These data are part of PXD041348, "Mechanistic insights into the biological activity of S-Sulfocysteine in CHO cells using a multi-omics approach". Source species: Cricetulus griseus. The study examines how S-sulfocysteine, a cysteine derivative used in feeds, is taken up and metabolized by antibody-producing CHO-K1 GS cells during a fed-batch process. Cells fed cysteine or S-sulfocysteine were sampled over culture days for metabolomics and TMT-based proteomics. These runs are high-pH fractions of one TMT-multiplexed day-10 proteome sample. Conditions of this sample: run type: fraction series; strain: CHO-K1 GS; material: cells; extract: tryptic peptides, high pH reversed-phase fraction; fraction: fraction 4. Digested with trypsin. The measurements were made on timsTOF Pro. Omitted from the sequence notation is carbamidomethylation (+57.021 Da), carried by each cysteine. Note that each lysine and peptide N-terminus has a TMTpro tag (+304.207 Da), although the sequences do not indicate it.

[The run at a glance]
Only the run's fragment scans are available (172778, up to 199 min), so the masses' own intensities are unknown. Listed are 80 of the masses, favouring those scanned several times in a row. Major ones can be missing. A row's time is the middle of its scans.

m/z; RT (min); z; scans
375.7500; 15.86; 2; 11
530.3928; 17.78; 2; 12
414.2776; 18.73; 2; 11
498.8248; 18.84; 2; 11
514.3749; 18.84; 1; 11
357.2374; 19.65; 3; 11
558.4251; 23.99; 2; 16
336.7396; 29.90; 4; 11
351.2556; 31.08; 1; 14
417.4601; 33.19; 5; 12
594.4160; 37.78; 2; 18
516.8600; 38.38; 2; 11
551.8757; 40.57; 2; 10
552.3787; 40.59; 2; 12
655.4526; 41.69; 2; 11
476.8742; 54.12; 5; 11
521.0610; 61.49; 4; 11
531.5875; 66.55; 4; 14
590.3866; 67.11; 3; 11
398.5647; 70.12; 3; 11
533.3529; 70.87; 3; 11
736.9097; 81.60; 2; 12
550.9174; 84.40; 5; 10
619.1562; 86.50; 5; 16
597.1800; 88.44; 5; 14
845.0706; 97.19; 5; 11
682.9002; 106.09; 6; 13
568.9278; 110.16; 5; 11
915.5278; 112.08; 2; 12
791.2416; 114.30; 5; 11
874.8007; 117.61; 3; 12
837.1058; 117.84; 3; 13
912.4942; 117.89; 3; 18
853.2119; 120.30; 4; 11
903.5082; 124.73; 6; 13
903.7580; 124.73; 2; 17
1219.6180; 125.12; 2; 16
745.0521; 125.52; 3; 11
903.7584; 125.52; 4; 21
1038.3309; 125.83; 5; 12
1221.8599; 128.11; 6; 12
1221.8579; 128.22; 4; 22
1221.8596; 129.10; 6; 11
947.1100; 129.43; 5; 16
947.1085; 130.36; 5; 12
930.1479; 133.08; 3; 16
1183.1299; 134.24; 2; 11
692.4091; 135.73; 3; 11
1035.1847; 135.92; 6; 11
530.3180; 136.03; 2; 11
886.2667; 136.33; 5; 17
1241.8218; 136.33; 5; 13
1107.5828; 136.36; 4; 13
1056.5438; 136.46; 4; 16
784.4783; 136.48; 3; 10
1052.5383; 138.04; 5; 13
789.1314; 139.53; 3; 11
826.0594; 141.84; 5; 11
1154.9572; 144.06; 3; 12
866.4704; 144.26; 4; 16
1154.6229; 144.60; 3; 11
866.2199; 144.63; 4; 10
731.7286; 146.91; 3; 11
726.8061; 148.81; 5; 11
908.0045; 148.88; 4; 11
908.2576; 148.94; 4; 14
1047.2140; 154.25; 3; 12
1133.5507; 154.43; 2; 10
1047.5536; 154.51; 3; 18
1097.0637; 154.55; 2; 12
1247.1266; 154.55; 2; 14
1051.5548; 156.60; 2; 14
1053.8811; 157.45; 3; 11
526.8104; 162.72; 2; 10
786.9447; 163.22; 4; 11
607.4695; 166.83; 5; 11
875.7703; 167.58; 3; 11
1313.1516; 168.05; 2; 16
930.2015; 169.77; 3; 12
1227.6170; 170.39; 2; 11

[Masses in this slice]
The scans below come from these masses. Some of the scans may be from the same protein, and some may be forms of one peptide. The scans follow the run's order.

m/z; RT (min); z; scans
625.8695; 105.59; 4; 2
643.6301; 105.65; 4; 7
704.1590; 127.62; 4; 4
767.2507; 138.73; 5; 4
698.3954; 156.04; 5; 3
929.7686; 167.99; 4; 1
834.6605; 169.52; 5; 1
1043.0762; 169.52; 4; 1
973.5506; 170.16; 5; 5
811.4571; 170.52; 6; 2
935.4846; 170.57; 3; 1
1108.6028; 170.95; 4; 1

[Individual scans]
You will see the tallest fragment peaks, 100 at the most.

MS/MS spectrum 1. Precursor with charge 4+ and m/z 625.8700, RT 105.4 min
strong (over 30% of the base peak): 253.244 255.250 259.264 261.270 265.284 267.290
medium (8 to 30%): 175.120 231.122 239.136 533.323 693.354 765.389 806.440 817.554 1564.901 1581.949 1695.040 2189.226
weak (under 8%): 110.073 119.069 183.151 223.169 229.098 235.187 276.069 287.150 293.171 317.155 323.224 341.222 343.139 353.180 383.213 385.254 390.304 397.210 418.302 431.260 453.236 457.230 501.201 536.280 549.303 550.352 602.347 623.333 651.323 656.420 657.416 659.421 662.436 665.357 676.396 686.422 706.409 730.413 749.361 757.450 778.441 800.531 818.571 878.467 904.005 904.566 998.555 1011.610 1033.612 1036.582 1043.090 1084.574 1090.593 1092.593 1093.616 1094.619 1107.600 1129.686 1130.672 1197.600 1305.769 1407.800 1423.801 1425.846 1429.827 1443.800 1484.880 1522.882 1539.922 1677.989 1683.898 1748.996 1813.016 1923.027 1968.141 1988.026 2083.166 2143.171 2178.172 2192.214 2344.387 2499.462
Ions assigned: b(3) at 693.35, y(11) at 1581.95, y(11)-NH3 at 1564.90, y(12) at 1695.04, b(2) at 533.32, y(4) at 817.55, b(4) at 806.44, y(1) at 175.12, y(15) at 2083.17, a(3) at 665.36, y(14) at 1968.14, y(10) at 1484.88, a(4) at 778.44, y(12)-NH3 at 1677.99, y(7) at 1130.67, b(12) at 1683.90, b(1) at 418.30, y(3) at 385.25, y(4)-NH3 at 800.53, y(6) at 1033.61, a(1) at 390.30, b(6)-H2O at 998.56, y(13)++ at 904.57
Peptide call: LDCILPPTRPTDKPLR
Estimated probability: 0.99
Protein: Elongation factor 1-alpha 1 (EEF1A1, P62629)

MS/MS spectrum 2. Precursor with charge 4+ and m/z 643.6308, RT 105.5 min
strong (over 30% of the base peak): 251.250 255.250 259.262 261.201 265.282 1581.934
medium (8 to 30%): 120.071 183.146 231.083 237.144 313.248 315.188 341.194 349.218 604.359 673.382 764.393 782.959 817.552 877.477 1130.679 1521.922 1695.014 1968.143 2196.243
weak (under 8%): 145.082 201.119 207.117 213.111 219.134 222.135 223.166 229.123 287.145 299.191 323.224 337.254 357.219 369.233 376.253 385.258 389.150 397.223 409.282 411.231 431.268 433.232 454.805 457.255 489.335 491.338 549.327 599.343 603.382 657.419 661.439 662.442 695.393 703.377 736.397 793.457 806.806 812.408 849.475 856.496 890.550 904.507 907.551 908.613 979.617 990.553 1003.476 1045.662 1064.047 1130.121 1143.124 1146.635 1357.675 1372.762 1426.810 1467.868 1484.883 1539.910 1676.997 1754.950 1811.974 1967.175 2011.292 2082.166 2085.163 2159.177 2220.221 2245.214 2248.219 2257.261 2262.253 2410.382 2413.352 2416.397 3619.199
Compared with scan 1, the neutral mass is about 71.04 Da heavier. The peaks in common include scan 1's y(3), y(4), y(7), y(10), y(11), y(12) and y(14). Moved by the same mass: that scan's b(1) to 489.34 (b(2) here), b(2) to 604.36 (b(3) here), b(3) to 764.39 (b(4) here), b(4) to 877.48 (b(5) here), b(12) to 1754.95 (b(13) here).
Ions assigned: y(11) at 1581.93, b(4) at 764.39, b(3) at 604.36, y(12) at 1695.01, y(4) at 817.55, y(11)-NH3++ at 782.96, y(16) at 2196.24, y(14) at 1968.14, y(7) at 1130.68, b(5) at 877.48, y(10) at 1484.88, y(10)-NH3 at 1467.87, y(3) at 385.26, b(13) at 1754.95, y(4)++ at 409.28, b(1) at 376.25, a(4) at 736.40, b(2) at 489.34, b(6) at 990.55, y(13)+++ at 603.38, y(12)-H2O at 1677.00
Peptide call: ALDCILPPTRPTDKPLR
Estimated probability: 0.99
Protein: Elongation factor 1-alpha 1 (EEF1A1, P62629)

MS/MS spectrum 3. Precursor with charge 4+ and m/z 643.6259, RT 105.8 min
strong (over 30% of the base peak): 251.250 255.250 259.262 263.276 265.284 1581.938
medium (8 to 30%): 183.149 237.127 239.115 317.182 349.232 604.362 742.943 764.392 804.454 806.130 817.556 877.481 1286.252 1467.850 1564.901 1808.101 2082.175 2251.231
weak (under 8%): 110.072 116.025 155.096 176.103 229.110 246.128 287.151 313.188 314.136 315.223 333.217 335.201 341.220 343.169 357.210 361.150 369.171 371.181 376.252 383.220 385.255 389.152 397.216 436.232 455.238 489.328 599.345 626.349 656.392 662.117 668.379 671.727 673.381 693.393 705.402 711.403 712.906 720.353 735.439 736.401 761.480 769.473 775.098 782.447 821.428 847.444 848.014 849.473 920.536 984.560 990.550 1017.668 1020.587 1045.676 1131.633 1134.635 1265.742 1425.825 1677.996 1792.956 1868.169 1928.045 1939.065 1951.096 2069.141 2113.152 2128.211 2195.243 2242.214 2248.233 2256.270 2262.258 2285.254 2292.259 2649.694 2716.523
The same precursor as scan 2 and at about the same time. The peaks in common include scan 2's b(1), b(3), b(4), b(5), b(6), y(3), y(4) and y(11).
Ions assigned: y(11) at 1581.94, y(11)-NH3 at 1564.90, b(4) at 764.39, b(3) at 604.36, b(5) at 877.48, y(13) at 1808.10, precursor++ at 1286.25, y(10)++ at 742.94, y(4) at 817.56, y(10)-NH3 at 1467.85, y(12)++ at 848.01, y(3) at 385.26, y(12)-NH3 at 1678.00, b(1) at 376.25, a(4) at 736.40, y(14)++ at 984.56, y(14)-NH3 at 1951.10, b(6) at 990.55, internal-PTD at 314.14
Peptide call: ALDCILPPTRPTDKPLR
Estimated probability: 0.99
Protein: Elongation factor 1-alpha 1 (EEF1A1, P62629)

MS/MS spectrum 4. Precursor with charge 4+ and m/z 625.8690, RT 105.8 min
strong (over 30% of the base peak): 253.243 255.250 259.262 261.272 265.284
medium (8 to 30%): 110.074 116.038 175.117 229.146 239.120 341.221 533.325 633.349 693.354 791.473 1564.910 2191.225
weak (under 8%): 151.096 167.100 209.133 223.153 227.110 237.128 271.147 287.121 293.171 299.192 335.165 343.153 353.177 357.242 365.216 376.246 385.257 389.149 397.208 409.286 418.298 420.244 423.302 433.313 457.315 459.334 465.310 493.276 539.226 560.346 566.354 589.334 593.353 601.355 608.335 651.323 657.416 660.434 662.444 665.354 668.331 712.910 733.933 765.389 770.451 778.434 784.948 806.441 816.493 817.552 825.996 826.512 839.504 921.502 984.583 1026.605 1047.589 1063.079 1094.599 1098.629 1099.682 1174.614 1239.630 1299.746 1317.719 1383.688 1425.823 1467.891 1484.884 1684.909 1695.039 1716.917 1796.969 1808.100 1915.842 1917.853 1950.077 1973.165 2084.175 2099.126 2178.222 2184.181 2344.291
The same precursor as scan 1 and at about the same time. The peaks in common include scan 1's b(2), b(3), b(4), y(1), y(3), y(4), y(10) and y(12).
Ions assigned: y(11)-NH3 at 1564.91, b(3) at 693.35, y(1) at 175.12, y(11)++ at 791.47, b(2) at 533.33, y(10) at 1484.88, b(4) at 806.44, y(12) at 1695.04, y(4) at 817.55, b(14)-NH3++ at 1098.63, y(14)++ at 984.58, y(3) at 385.26, y(13) at 1808.10, y(12)-NH3++ at 839.50, a(3) at 665.35, y(10)-H2O++ at 733.93, b(1) at 418.30, y(4)++ at 409.29, b(11)++ at 784.95
Peptide call: LDCILPPTRPTDKPLR
Estimated probability: 0.90
Protein: Elongation factor 1-alpha 1 (EEF1A1, P62629)

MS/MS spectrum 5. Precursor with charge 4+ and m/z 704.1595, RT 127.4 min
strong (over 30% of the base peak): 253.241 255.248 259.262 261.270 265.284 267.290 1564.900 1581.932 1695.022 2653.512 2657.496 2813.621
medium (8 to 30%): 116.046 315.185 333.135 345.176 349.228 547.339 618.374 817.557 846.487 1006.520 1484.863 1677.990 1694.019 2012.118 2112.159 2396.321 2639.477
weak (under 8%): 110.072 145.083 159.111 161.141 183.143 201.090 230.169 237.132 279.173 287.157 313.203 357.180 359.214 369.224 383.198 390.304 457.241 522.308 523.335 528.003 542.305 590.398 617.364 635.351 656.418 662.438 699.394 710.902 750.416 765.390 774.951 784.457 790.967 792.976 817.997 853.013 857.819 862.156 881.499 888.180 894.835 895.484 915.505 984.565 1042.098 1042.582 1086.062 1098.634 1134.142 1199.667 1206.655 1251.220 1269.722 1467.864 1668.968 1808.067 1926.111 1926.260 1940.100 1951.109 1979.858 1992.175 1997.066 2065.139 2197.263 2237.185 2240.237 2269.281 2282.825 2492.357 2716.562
Compared with scan 2, the neutral mass is about 242.11 Da heavier. Shared peaks include that scan's y(4), y(10), y(11) and y(12). Moved by the same mass: scan 2's b(1) to 618.37 (b(3) here), b(3) to 846.49 (b(5) here), b(4) to 1006.52 (b(6) here), b(13) to 1997.07 (b(15) here).
Ions assigned: precursor at 2813.62, y(11) at 1581.93, y(12) at 1695.02, y(11)-NH3 at 1564.90, b(3) at 618.37, y(18) at 2396.32, b(5) at 846.49, y(4) at 817.56, y(10) at 1484.86, b(18) at 2639.48, b(2) at 547.34, b(6) at 1006.52, y(12)-NH3 at 1677.99, y(10)-NH3 at 1467.86, b(15) at 1997.07, y(14)++ at 984.57, y(17)++ at 1134.14, y(16)++ at 1098.63, y(14)-NH3 at 1951.11, y(15)-H2O at 2065.14, a(1) at 390.30, y(15)++ at 1042.10, b(16)-NH3++ at 1206.66
Peptide call: LEALDCILPPTRPTDKPLR
Estimated probability: 0.99
Protein: Elongation factor 1-alpha 1 (EEF1A1, P62629)

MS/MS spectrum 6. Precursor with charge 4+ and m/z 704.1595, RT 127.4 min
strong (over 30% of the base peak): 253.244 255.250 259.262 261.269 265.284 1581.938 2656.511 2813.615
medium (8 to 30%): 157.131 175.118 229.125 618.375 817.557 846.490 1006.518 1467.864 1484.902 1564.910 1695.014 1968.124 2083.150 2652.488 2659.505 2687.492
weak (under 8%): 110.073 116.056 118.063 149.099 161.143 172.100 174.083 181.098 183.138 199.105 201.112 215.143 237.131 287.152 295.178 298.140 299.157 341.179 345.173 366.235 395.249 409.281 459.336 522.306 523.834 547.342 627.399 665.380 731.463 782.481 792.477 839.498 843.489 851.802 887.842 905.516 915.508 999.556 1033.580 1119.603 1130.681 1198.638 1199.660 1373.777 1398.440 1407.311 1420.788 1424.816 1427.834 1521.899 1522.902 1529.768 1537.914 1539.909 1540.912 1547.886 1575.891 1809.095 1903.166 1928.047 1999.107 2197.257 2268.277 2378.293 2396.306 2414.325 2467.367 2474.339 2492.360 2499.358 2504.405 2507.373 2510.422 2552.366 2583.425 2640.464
The same precursor as scan 5 and at about the same time. Recurring here: that scan's b(2), b(3), b(5), b(6), y(4), y(11), y(12) and y(18).
Ions assigned: precursor at 2813.62, y(11) at 1581.94, y(11)-NH3 at 1564.91, y(12) at 1695.01, b(3) at 618.38, y(15) at 2083.15, b(5) at 846.49, y(10) at 1484.90, y(1) at 175.12, y(14) at 1968.12, b(6) at 1006.52, y(10)-NH3 at 1467.86, y(4) at 817.56, y(18) at 2396.31, b(2) at 547.34, b(4) at 731.46, precursor++ at 1407.31, y(12)-NH3++ at 839.50, y(7) at 1130.68, y(18)-H2O at 2378.29, y(4)++ at 409.28, b(7) at 1119.60, y(15)-NH3++ at 1033.58, internal-PTDKP at 843.49
Peptide call: LEALDCILPPTRPTDKPLR
Estimated probability: 0.99
Protein: Elongation factor 1-alpha 1 (EEF1A1, P62629)

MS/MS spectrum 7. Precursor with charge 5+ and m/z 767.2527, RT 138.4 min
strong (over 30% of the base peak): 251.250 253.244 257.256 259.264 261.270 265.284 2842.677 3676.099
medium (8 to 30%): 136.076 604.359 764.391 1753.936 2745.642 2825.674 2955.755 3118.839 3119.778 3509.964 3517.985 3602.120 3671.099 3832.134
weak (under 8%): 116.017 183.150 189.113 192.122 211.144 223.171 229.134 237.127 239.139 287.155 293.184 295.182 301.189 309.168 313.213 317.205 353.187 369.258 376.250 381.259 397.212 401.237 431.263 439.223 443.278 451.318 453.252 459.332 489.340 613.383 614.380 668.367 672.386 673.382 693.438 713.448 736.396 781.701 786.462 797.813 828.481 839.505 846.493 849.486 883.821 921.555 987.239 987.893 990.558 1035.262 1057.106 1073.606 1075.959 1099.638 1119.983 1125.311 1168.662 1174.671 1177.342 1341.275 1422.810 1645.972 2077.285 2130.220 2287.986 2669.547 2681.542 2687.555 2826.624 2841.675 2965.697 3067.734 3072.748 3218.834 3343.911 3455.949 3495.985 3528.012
Against scan 2, the neutral mass is about 1260.73 Da heavier. Shared peaks include scan 2's b(1), b(2), b(3), b(4) and b(6). Shifted by that mass: scan 2's y(3) to 1645.97 (y(11) here), y(10) to 2745.64 (y(18) here), y(11) to 2842.68 (y(19) here), y(12) to 2955.76 (y(20) here).
Ions assigned: y(19) at 2842.68, b(4) at 764.39, y(18) at 2745.64, y(19)-NH3 at 2825.67, b(3) at 604.36, y(20) at 2955.76, b(22) at 3119.78, imm Y at 136.08, y(2) at 614.38, y(3) at 713.45, b(23) at 3218.83, y(23) at 3343.91, b(2) at 489.34, a(4) at 736.40, b(6) at 990.56, y(11) at 1645.97, b(1) at 376.25, y(1) at 451.32, y(4) at 828.48, y(12)+++ at 693.44, y(15)+++ at 797.81, b(23)+++ at 1073.61
Peptide call: ALDCILPPTRPTDKPLRLPLQDVYK
Estimated probability: 0.99
Protein: Elongation factor 1-alpha 1 (EEF1A1, P62629)

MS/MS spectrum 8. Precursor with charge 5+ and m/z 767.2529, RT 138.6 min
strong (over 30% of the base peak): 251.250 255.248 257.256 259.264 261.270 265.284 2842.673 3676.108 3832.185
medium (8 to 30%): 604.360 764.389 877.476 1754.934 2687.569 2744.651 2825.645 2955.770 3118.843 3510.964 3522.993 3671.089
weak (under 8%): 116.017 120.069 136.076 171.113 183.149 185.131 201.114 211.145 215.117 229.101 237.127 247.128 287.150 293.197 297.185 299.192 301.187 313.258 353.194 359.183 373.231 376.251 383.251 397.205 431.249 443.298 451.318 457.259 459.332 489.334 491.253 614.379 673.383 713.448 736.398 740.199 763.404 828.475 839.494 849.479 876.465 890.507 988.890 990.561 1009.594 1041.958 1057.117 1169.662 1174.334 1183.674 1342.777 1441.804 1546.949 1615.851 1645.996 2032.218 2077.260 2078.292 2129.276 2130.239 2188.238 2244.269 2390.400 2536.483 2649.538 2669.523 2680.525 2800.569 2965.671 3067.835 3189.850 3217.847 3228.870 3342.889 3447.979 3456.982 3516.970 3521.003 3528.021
The same precursor as scan 7 and at about the same time. Recurring here: that scan's b(6), y(1), y(2), y(3), y(4), y(11), y(19) and y(20).
Ions assigned: y(19) at 2842.67, y(20) at 2955.77, b(4) at 764.39, y(19)-NH3 at 2825.65, b(3) at 604.36, b(5) at 877.48, b(13) at 1754.93, imm Y at 136.08, y(3) at 713.45, y(2) at 614.38, y(24) at 3456.98, y(22) at 3228.87, b(2) at 489.33, b(18)-NH3 at 2649.54, y(1) at 451.32, b(6) at 990.56, y(12) at 2078.29, b(1) at 376.25, a(4) at 736.40, a(5) at 849.48, y(4) at 828.48, y(11) at 1646.00, b(10) at 1441.80
Peptide call: ALDCILPPTRPTDKPLRLPLQDVYK
Estimated probability: 0.99
Protein: Elongation factor 1-alpha 1 (EEF1A1, P62629)

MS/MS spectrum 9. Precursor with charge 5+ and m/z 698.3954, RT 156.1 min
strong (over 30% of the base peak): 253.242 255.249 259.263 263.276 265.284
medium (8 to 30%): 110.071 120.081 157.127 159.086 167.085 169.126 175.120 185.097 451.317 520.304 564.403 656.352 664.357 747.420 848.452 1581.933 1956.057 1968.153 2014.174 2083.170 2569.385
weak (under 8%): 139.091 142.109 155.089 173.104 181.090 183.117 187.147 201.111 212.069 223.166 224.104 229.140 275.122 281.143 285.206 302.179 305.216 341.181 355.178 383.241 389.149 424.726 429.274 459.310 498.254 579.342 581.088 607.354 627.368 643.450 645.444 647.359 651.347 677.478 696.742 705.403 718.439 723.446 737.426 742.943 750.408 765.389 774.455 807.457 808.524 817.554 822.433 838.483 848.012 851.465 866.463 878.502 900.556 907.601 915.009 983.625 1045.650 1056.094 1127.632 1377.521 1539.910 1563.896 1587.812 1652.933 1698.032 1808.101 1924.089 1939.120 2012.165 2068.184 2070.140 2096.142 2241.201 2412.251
Compared with scan 6, this peptide measures about 674.33 Da heavier. The peaks in common include that scan's y(1), y(4), y(11), y(14) and y(15).
Ions assigned: y(11) at 1581.93, y(15) at 2083.17, b(7)-H2O at 848.45, y(1) at 175.12, b(5) at 664.36, y(14) at 1968.15, b(3) at 520.30, cleaved tag at 305.22, y(4) at 817.55, y(10)++ at 742.94, y(12)++ at 848.01, b(7) at 866.46, y(13) at 1808.10
Peptide call: GSASGTTLLEALDCILPPTRPTDKPLR
Estimated probability: 0.90
Protein: Elongation factor 1-alpha 1 (EEF1A1, P62629)

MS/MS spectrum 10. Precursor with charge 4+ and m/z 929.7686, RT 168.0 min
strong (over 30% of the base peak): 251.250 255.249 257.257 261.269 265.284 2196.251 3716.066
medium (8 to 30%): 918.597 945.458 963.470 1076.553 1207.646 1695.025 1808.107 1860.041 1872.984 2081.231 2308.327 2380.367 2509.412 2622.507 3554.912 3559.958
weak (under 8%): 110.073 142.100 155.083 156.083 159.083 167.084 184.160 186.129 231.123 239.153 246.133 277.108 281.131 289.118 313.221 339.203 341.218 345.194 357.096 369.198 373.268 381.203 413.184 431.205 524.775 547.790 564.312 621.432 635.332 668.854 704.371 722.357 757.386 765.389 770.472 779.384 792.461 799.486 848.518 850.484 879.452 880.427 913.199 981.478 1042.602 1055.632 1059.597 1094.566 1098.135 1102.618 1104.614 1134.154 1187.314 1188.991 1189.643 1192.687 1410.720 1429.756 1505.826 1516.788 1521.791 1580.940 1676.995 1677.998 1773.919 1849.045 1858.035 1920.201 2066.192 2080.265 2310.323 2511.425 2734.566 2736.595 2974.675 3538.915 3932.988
Ions assigned: precursor at 3716.07, y(16) at 2196.25, y(19) at 2509.41, y(18) at 2380.37, y(12) at 1695.03, y(20) at 2622.51, b(8)-H2O at 963.47, y(15) at 2081.23, b(9)-H2O at 1076.55, y(13) at 1808.11, b(10) at 1207.65, b(8) at 981.48, b(6) at 779.38, b(7) at 880.43, b(9) at 1094.57, b(10)-H2O at 1189.64, b(4) at 635.33, b(5) at 722.36, y(12)-NH3 at 1678.00, y(11)++ at 799.49, y(11)-NH3 at 1580.94
Peptide call: DGSASGTTLLEALDCILPPTRPTDKPLRL
Estimated probability: 0.90
Protein: Elongation factor 1-alpha 1 (EEF1A1, P62629)

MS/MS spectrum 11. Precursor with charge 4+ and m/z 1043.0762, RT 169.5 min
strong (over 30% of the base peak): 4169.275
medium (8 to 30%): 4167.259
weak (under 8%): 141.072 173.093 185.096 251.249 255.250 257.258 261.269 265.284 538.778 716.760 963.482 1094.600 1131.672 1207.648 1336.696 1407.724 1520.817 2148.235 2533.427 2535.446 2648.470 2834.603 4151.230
Ions assigned: precursor at 4169.28, y(16) at 2148.24, b(10) at 1207.65, b(12) at 1407.72, b(8)-H2O at 963.48, b(11) at 1336.70, b(13) at 1520.82, y(16)+++ at 716.76
Peptide call: DGSASGTTLLEALDCILPPTRPTDKPLRLPLQD
Estimated probability: 0.60
Other possibilities: anything else 0.40
Protein: Elongation factor 1-alpha 1 (EEF1A1, P62629), if the peptide is right

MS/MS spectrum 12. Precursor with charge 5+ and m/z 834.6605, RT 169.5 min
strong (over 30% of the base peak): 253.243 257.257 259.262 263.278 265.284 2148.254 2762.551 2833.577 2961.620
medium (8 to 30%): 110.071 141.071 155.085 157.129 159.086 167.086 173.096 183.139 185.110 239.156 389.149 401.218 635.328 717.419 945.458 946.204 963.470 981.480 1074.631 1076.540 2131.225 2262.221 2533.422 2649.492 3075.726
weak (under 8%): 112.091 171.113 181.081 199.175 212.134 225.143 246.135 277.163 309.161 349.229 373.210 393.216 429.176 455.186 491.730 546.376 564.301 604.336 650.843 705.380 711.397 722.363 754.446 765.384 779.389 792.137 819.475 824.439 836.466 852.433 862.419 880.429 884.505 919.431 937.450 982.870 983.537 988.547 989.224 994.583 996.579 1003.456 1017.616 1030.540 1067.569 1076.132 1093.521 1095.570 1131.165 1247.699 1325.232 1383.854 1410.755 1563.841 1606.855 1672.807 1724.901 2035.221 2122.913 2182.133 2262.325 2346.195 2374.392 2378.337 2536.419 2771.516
Against scan 10, this peptide measures about 453.22 Da heavier. The peaks in common include scan 10's b(4), b(5), b(6), b(7) and b(8). Moved by the same mass: that scan's y(12) to 2148.25 (y(16) here), y(16) to 2649.49 (y(20) here), y(18) to 2833.58 (y(22) here), y(20) to 3075.73 (y(24) here).
Ions assigned: y(16) at 2148.25, y(22) at 2833.58, y(21) at 2762.55, y(20) at 2649.49, y(24) at 3075.73, b(8)-H2O at 963.47, b(4) at 635.33, b(8) at 981.48, b(9)-H2O at 1076.54, internal-LDC at 389.15, y(16)++ at 1074.63, y(16)-NH3 at 2131.23, b(6) at 779.39, y(17)+++ at 754.45, b(5) at 722.36, b(7) at 880.43, y(17)++ at 1131.17, y(9) at 1383.85, b(3) at 564.30, internal-GTTL at 373.21, y(18) at 2374.39, y(18)+++ at 792.14, a(7) at 852.43, b(7)-H2O at 862.42, y(20)++ at 1325.23
Peptide call: DGSASGTTLLEALDCILPPTRPTDKPLRLPLQD
Estimated probability: 0.90
Protein: Elongation factor 1-alpha 1 (EEF1A1, P62629)

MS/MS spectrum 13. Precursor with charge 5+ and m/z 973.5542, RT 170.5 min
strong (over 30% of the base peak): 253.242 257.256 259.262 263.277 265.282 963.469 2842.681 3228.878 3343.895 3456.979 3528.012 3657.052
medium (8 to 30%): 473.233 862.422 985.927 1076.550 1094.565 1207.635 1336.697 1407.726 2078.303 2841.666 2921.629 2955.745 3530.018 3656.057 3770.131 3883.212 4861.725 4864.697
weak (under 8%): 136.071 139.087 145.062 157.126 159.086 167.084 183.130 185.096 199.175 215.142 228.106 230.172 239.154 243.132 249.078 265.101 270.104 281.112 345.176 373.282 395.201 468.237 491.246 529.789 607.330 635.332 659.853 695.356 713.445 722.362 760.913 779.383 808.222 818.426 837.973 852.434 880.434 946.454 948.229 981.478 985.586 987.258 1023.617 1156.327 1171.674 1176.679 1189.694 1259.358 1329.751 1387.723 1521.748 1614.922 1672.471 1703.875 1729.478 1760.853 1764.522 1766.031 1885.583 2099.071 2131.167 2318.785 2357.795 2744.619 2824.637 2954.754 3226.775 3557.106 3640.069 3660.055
Against scan 12, this peptide measures about 694.47 Da heavier. Recurring here: scan 12's b(4), b(5), b(6), b(7) and b(8). Moved by the same mass, divided by the ion's charge: scan 12's y(9) to 2078.30 (y(12) here), y(16) to 2842.68 (y(19) here), y(17)+++ to 985.93 (y(20)+++ here), y(18)+++ to 1023.62 (y(21)+++ here), y(20) to 3343.90 (y(23) here).
Ions assigned: y(19) at 2842.68, y(23) at 3343.90, y(24) at 3456.98, y(26) at 3657.05, y(25) at 3528.01, y(22) at 3228.88, b(8)-H2O at 963.47, b(9)-H2O at 1076.55, y(27) at 3770.13, b(9) at 1094.57, y(20)+++ at 985.93, b(10) at 1207.64, y(20) at 2955.75, y(28) at 3883.21, b(11) at 1336.70, b(12) at 1407.73, y(12) at 2078.30, b(7)-H2O at 862.42, b(4) at 635.33, b(8) at 981.48, b(5) at 722.36, y(27)++ at 1885.58, y(21)+++ at 1023.62, y(25)+++ at 1176.68, y(26)-NH3 at 3640.07, b(6) at 779.38, y(19)-H2O at 2824.64, b(7) at 880.43, y(25)++ at 1764.52, internal-LE at 243.13, y(19)+++ at 948.23, y(3) at 713.45, y(22)++ at 1614.92, a(7) at 852.43, internal-GS at 145.06, y(23)++ at 1672.47
Peptide call: DGSASGTTLLEALDCILPPTRPTDKPLRLPLQDVYK
Estimated probability: 0.90
Protein: Elongation factor 1-alpha 1 (EEF1A1, P62629)

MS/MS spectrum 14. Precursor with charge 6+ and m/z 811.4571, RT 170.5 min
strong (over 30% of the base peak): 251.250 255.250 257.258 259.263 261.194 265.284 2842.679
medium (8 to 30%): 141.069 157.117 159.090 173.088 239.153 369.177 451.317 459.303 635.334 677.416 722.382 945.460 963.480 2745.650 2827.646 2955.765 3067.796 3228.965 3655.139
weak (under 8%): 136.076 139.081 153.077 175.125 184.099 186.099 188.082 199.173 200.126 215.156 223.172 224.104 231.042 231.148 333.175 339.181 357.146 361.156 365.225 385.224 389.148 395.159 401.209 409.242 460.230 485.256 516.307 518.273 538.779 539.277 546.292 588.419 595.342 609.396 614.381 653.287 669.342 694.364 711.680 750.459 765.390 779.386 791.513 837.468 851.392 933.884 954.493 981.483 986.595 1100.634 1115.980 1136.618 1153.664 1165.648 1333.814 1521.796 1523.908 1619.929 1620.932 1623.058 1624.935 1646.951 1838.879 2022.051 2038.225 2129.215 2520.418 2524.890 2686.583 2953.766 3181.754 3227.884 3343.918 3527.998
Same neutral mass as scan 13, in a different charge state and at about the same time. The peaks in common include that scan's b(4), b(6), b(8), y(19), y(20), y(23) and y(25).
Ions assigned: y(19) at 2842.68, y(20) at 2955.77, b(8)-H2O at 963.48, y(18) at 2745.65, y(1) at 451.32, b(4) at 635.33, imm Y at 136.08, y(25) at 3528.00, y(2) at 614.38, y(23) at 3343.92, b(6) at 779.39, b(8) at 981.48, b(17) at 2022.05, b(3)-H2O at 546.29
Peptide call: DGSASGTTLLEALDCILPPTRPTDKPLRLPLQDVYK
Estimated probability: 0.90
Protein: Elongation factor 1-alpha 1 (EEF1A1, P62629)

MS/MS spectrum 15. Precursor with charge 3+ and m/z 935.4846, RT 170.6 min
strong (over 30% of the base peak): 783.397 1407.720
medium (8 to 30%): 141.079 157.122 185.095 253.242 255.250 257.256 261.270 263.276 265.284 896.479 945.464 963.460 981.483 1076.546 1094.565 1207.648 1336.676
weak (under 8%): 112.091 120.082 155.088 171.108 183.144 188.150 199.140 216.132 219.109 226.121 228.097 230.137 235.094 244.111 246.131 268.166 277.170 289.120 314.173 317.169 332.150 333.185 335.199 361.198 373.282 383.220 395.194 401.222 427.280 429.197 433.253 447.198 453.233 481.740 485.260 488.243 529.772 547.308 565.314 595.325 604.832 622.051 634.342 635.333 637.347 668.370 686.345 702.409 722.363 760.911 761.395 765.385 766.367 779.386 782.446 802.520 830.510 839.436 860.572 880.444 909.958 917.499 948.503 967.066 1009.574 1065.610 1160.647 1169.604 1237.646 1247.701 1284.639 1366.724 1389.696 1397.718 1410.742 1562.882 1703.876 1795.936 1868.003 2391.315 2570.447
Relative to scan 10, the neutral mass is about 911.61 Da lighter. Recurring here: scan 10's b(4), b(5), b(6), b(7), b(8), b(9) and b(10). Moved by the same mass: that scan's y(12) to 783.40 (y(7) here), y(13) to 896.48 (y(8) here), y(15) to 1169.60 (y(10) here), y(16) to 1284.64 (y(11) here).
Ions assigned: y(7) at 783.40, b(12) at 1407.72, b(10) at 1207.65, b(9)-H2O at 1076.55, b(11) at 1336.68, b(9) at 1094.57, b(8)-H2O at 963.46, b(8) at 981.48, y(8) at 896.48, b(7) at 880.44, b(4) at 635.33, b(5) at 722.36, y(6) at 686.35, internal-EALD at 429.20, y(7)-NH3 at 766.37, b(6) at 779.39, y(10) at 1169.60, y(4) at 488.24, y(11) at 1284.64, y(2) at 235.09, y(9) at 1009.57, b(12)-H2O at 1389.70, y(7)-H2O at 765.39, y(12) at 1397.72, internal-LEA at 314.17, y(3) at 332.15
Peptide call: DGSASGTTLLEALDCILPPTRPTD
Estimated probability: 0.99
Protein: Elongation factor 1-alpha 1 (EEF1A1, P62629)

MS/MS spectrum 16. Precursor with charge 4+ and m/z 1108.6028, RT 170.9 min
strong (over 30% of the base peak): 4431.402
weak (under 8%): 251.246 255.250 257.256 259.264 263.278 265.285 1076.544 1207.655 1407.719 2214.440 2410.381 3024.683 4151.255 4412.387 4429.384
Relative to scan 13, the neutral mass is about 432.35 Da lighter. Recurring here: scan 13's b(10) and b(12). Moved by the same mass: scan 13's y(24) to 3024.68 (y(23) here).
Ions assigned: precursor at 4431.40, y(18) at 2410.38, b(9)-H2O at 1076.54, b(33) at 4151.26, y(23) at 3024.68, b(10) at 1207.66, b(12) at 1407.72
Peptide call: DGSASGTTLLEALDCILPPTRPTDKPLRLPLQDVY
Estimated probability: 0.60
Other possibilities: anything else 0.40
Protein: Elongation factor 1-alpha 1 (EEF1A1, P62629), if the peptide is right

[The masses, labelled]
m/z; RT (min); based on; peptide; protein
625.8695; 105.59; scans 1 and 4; LDCILPPTRPTDKPLR; EEF1A1
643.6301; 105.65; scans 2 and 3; ALDCILPPTRPTDKPLR; EEF1A1
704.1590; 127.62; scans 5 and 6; LEALDCILPPTRPTDKPLR; EEF1A1
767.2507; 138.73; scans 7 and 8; ALDCILPPTRPTDKPLRLPLQDVYK; EEF1A1
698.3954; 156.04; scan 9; GSASGTTLLEALDCILPPTRPTDKPLR; EEF1A1
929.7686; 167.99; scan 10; DGSASGTTLLEALDCILPPTRPTDKPLRL; EEF1A1
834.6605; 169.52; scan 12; DGSASGTTLLEALDCILPPTRPTDKPLRLPLQD; EEF1A1
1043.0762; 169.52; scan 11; DGSASGTTLLEALDCILPPTRPTDKPLRLPLQD (uncertain); EEF1A1, if the peptide is right
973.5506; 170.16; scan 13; DGSASGTTLLEALDCILPPTRPTDKPLRLPLQDVYK; EEF1A1
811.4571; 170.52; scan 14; DGSASGTTLLEALDCILPPTRPTDKPLRLPLQDVYK; EEF1A1
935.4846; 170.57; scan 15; DGSASGTTLLEALDCILPPTRPTD; EEF1A1
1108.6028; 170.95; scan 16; DGSASGTTLLEALDCILPPTRPTDKPLRLPLQDVY (uncertain); EEF1A1, if the peptide is right

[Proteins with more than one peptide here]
- Scans 1, 2, 3, 4, 5, 6, 7, 8, 9, 10, 12, 13, 14 and 15: 9 peptides of Elongation factor 1-alpha 1 (EEF1A1, P62629). These scans cover residues 220-255 of its 462 residues. Scans 11 and 16 may belong here too.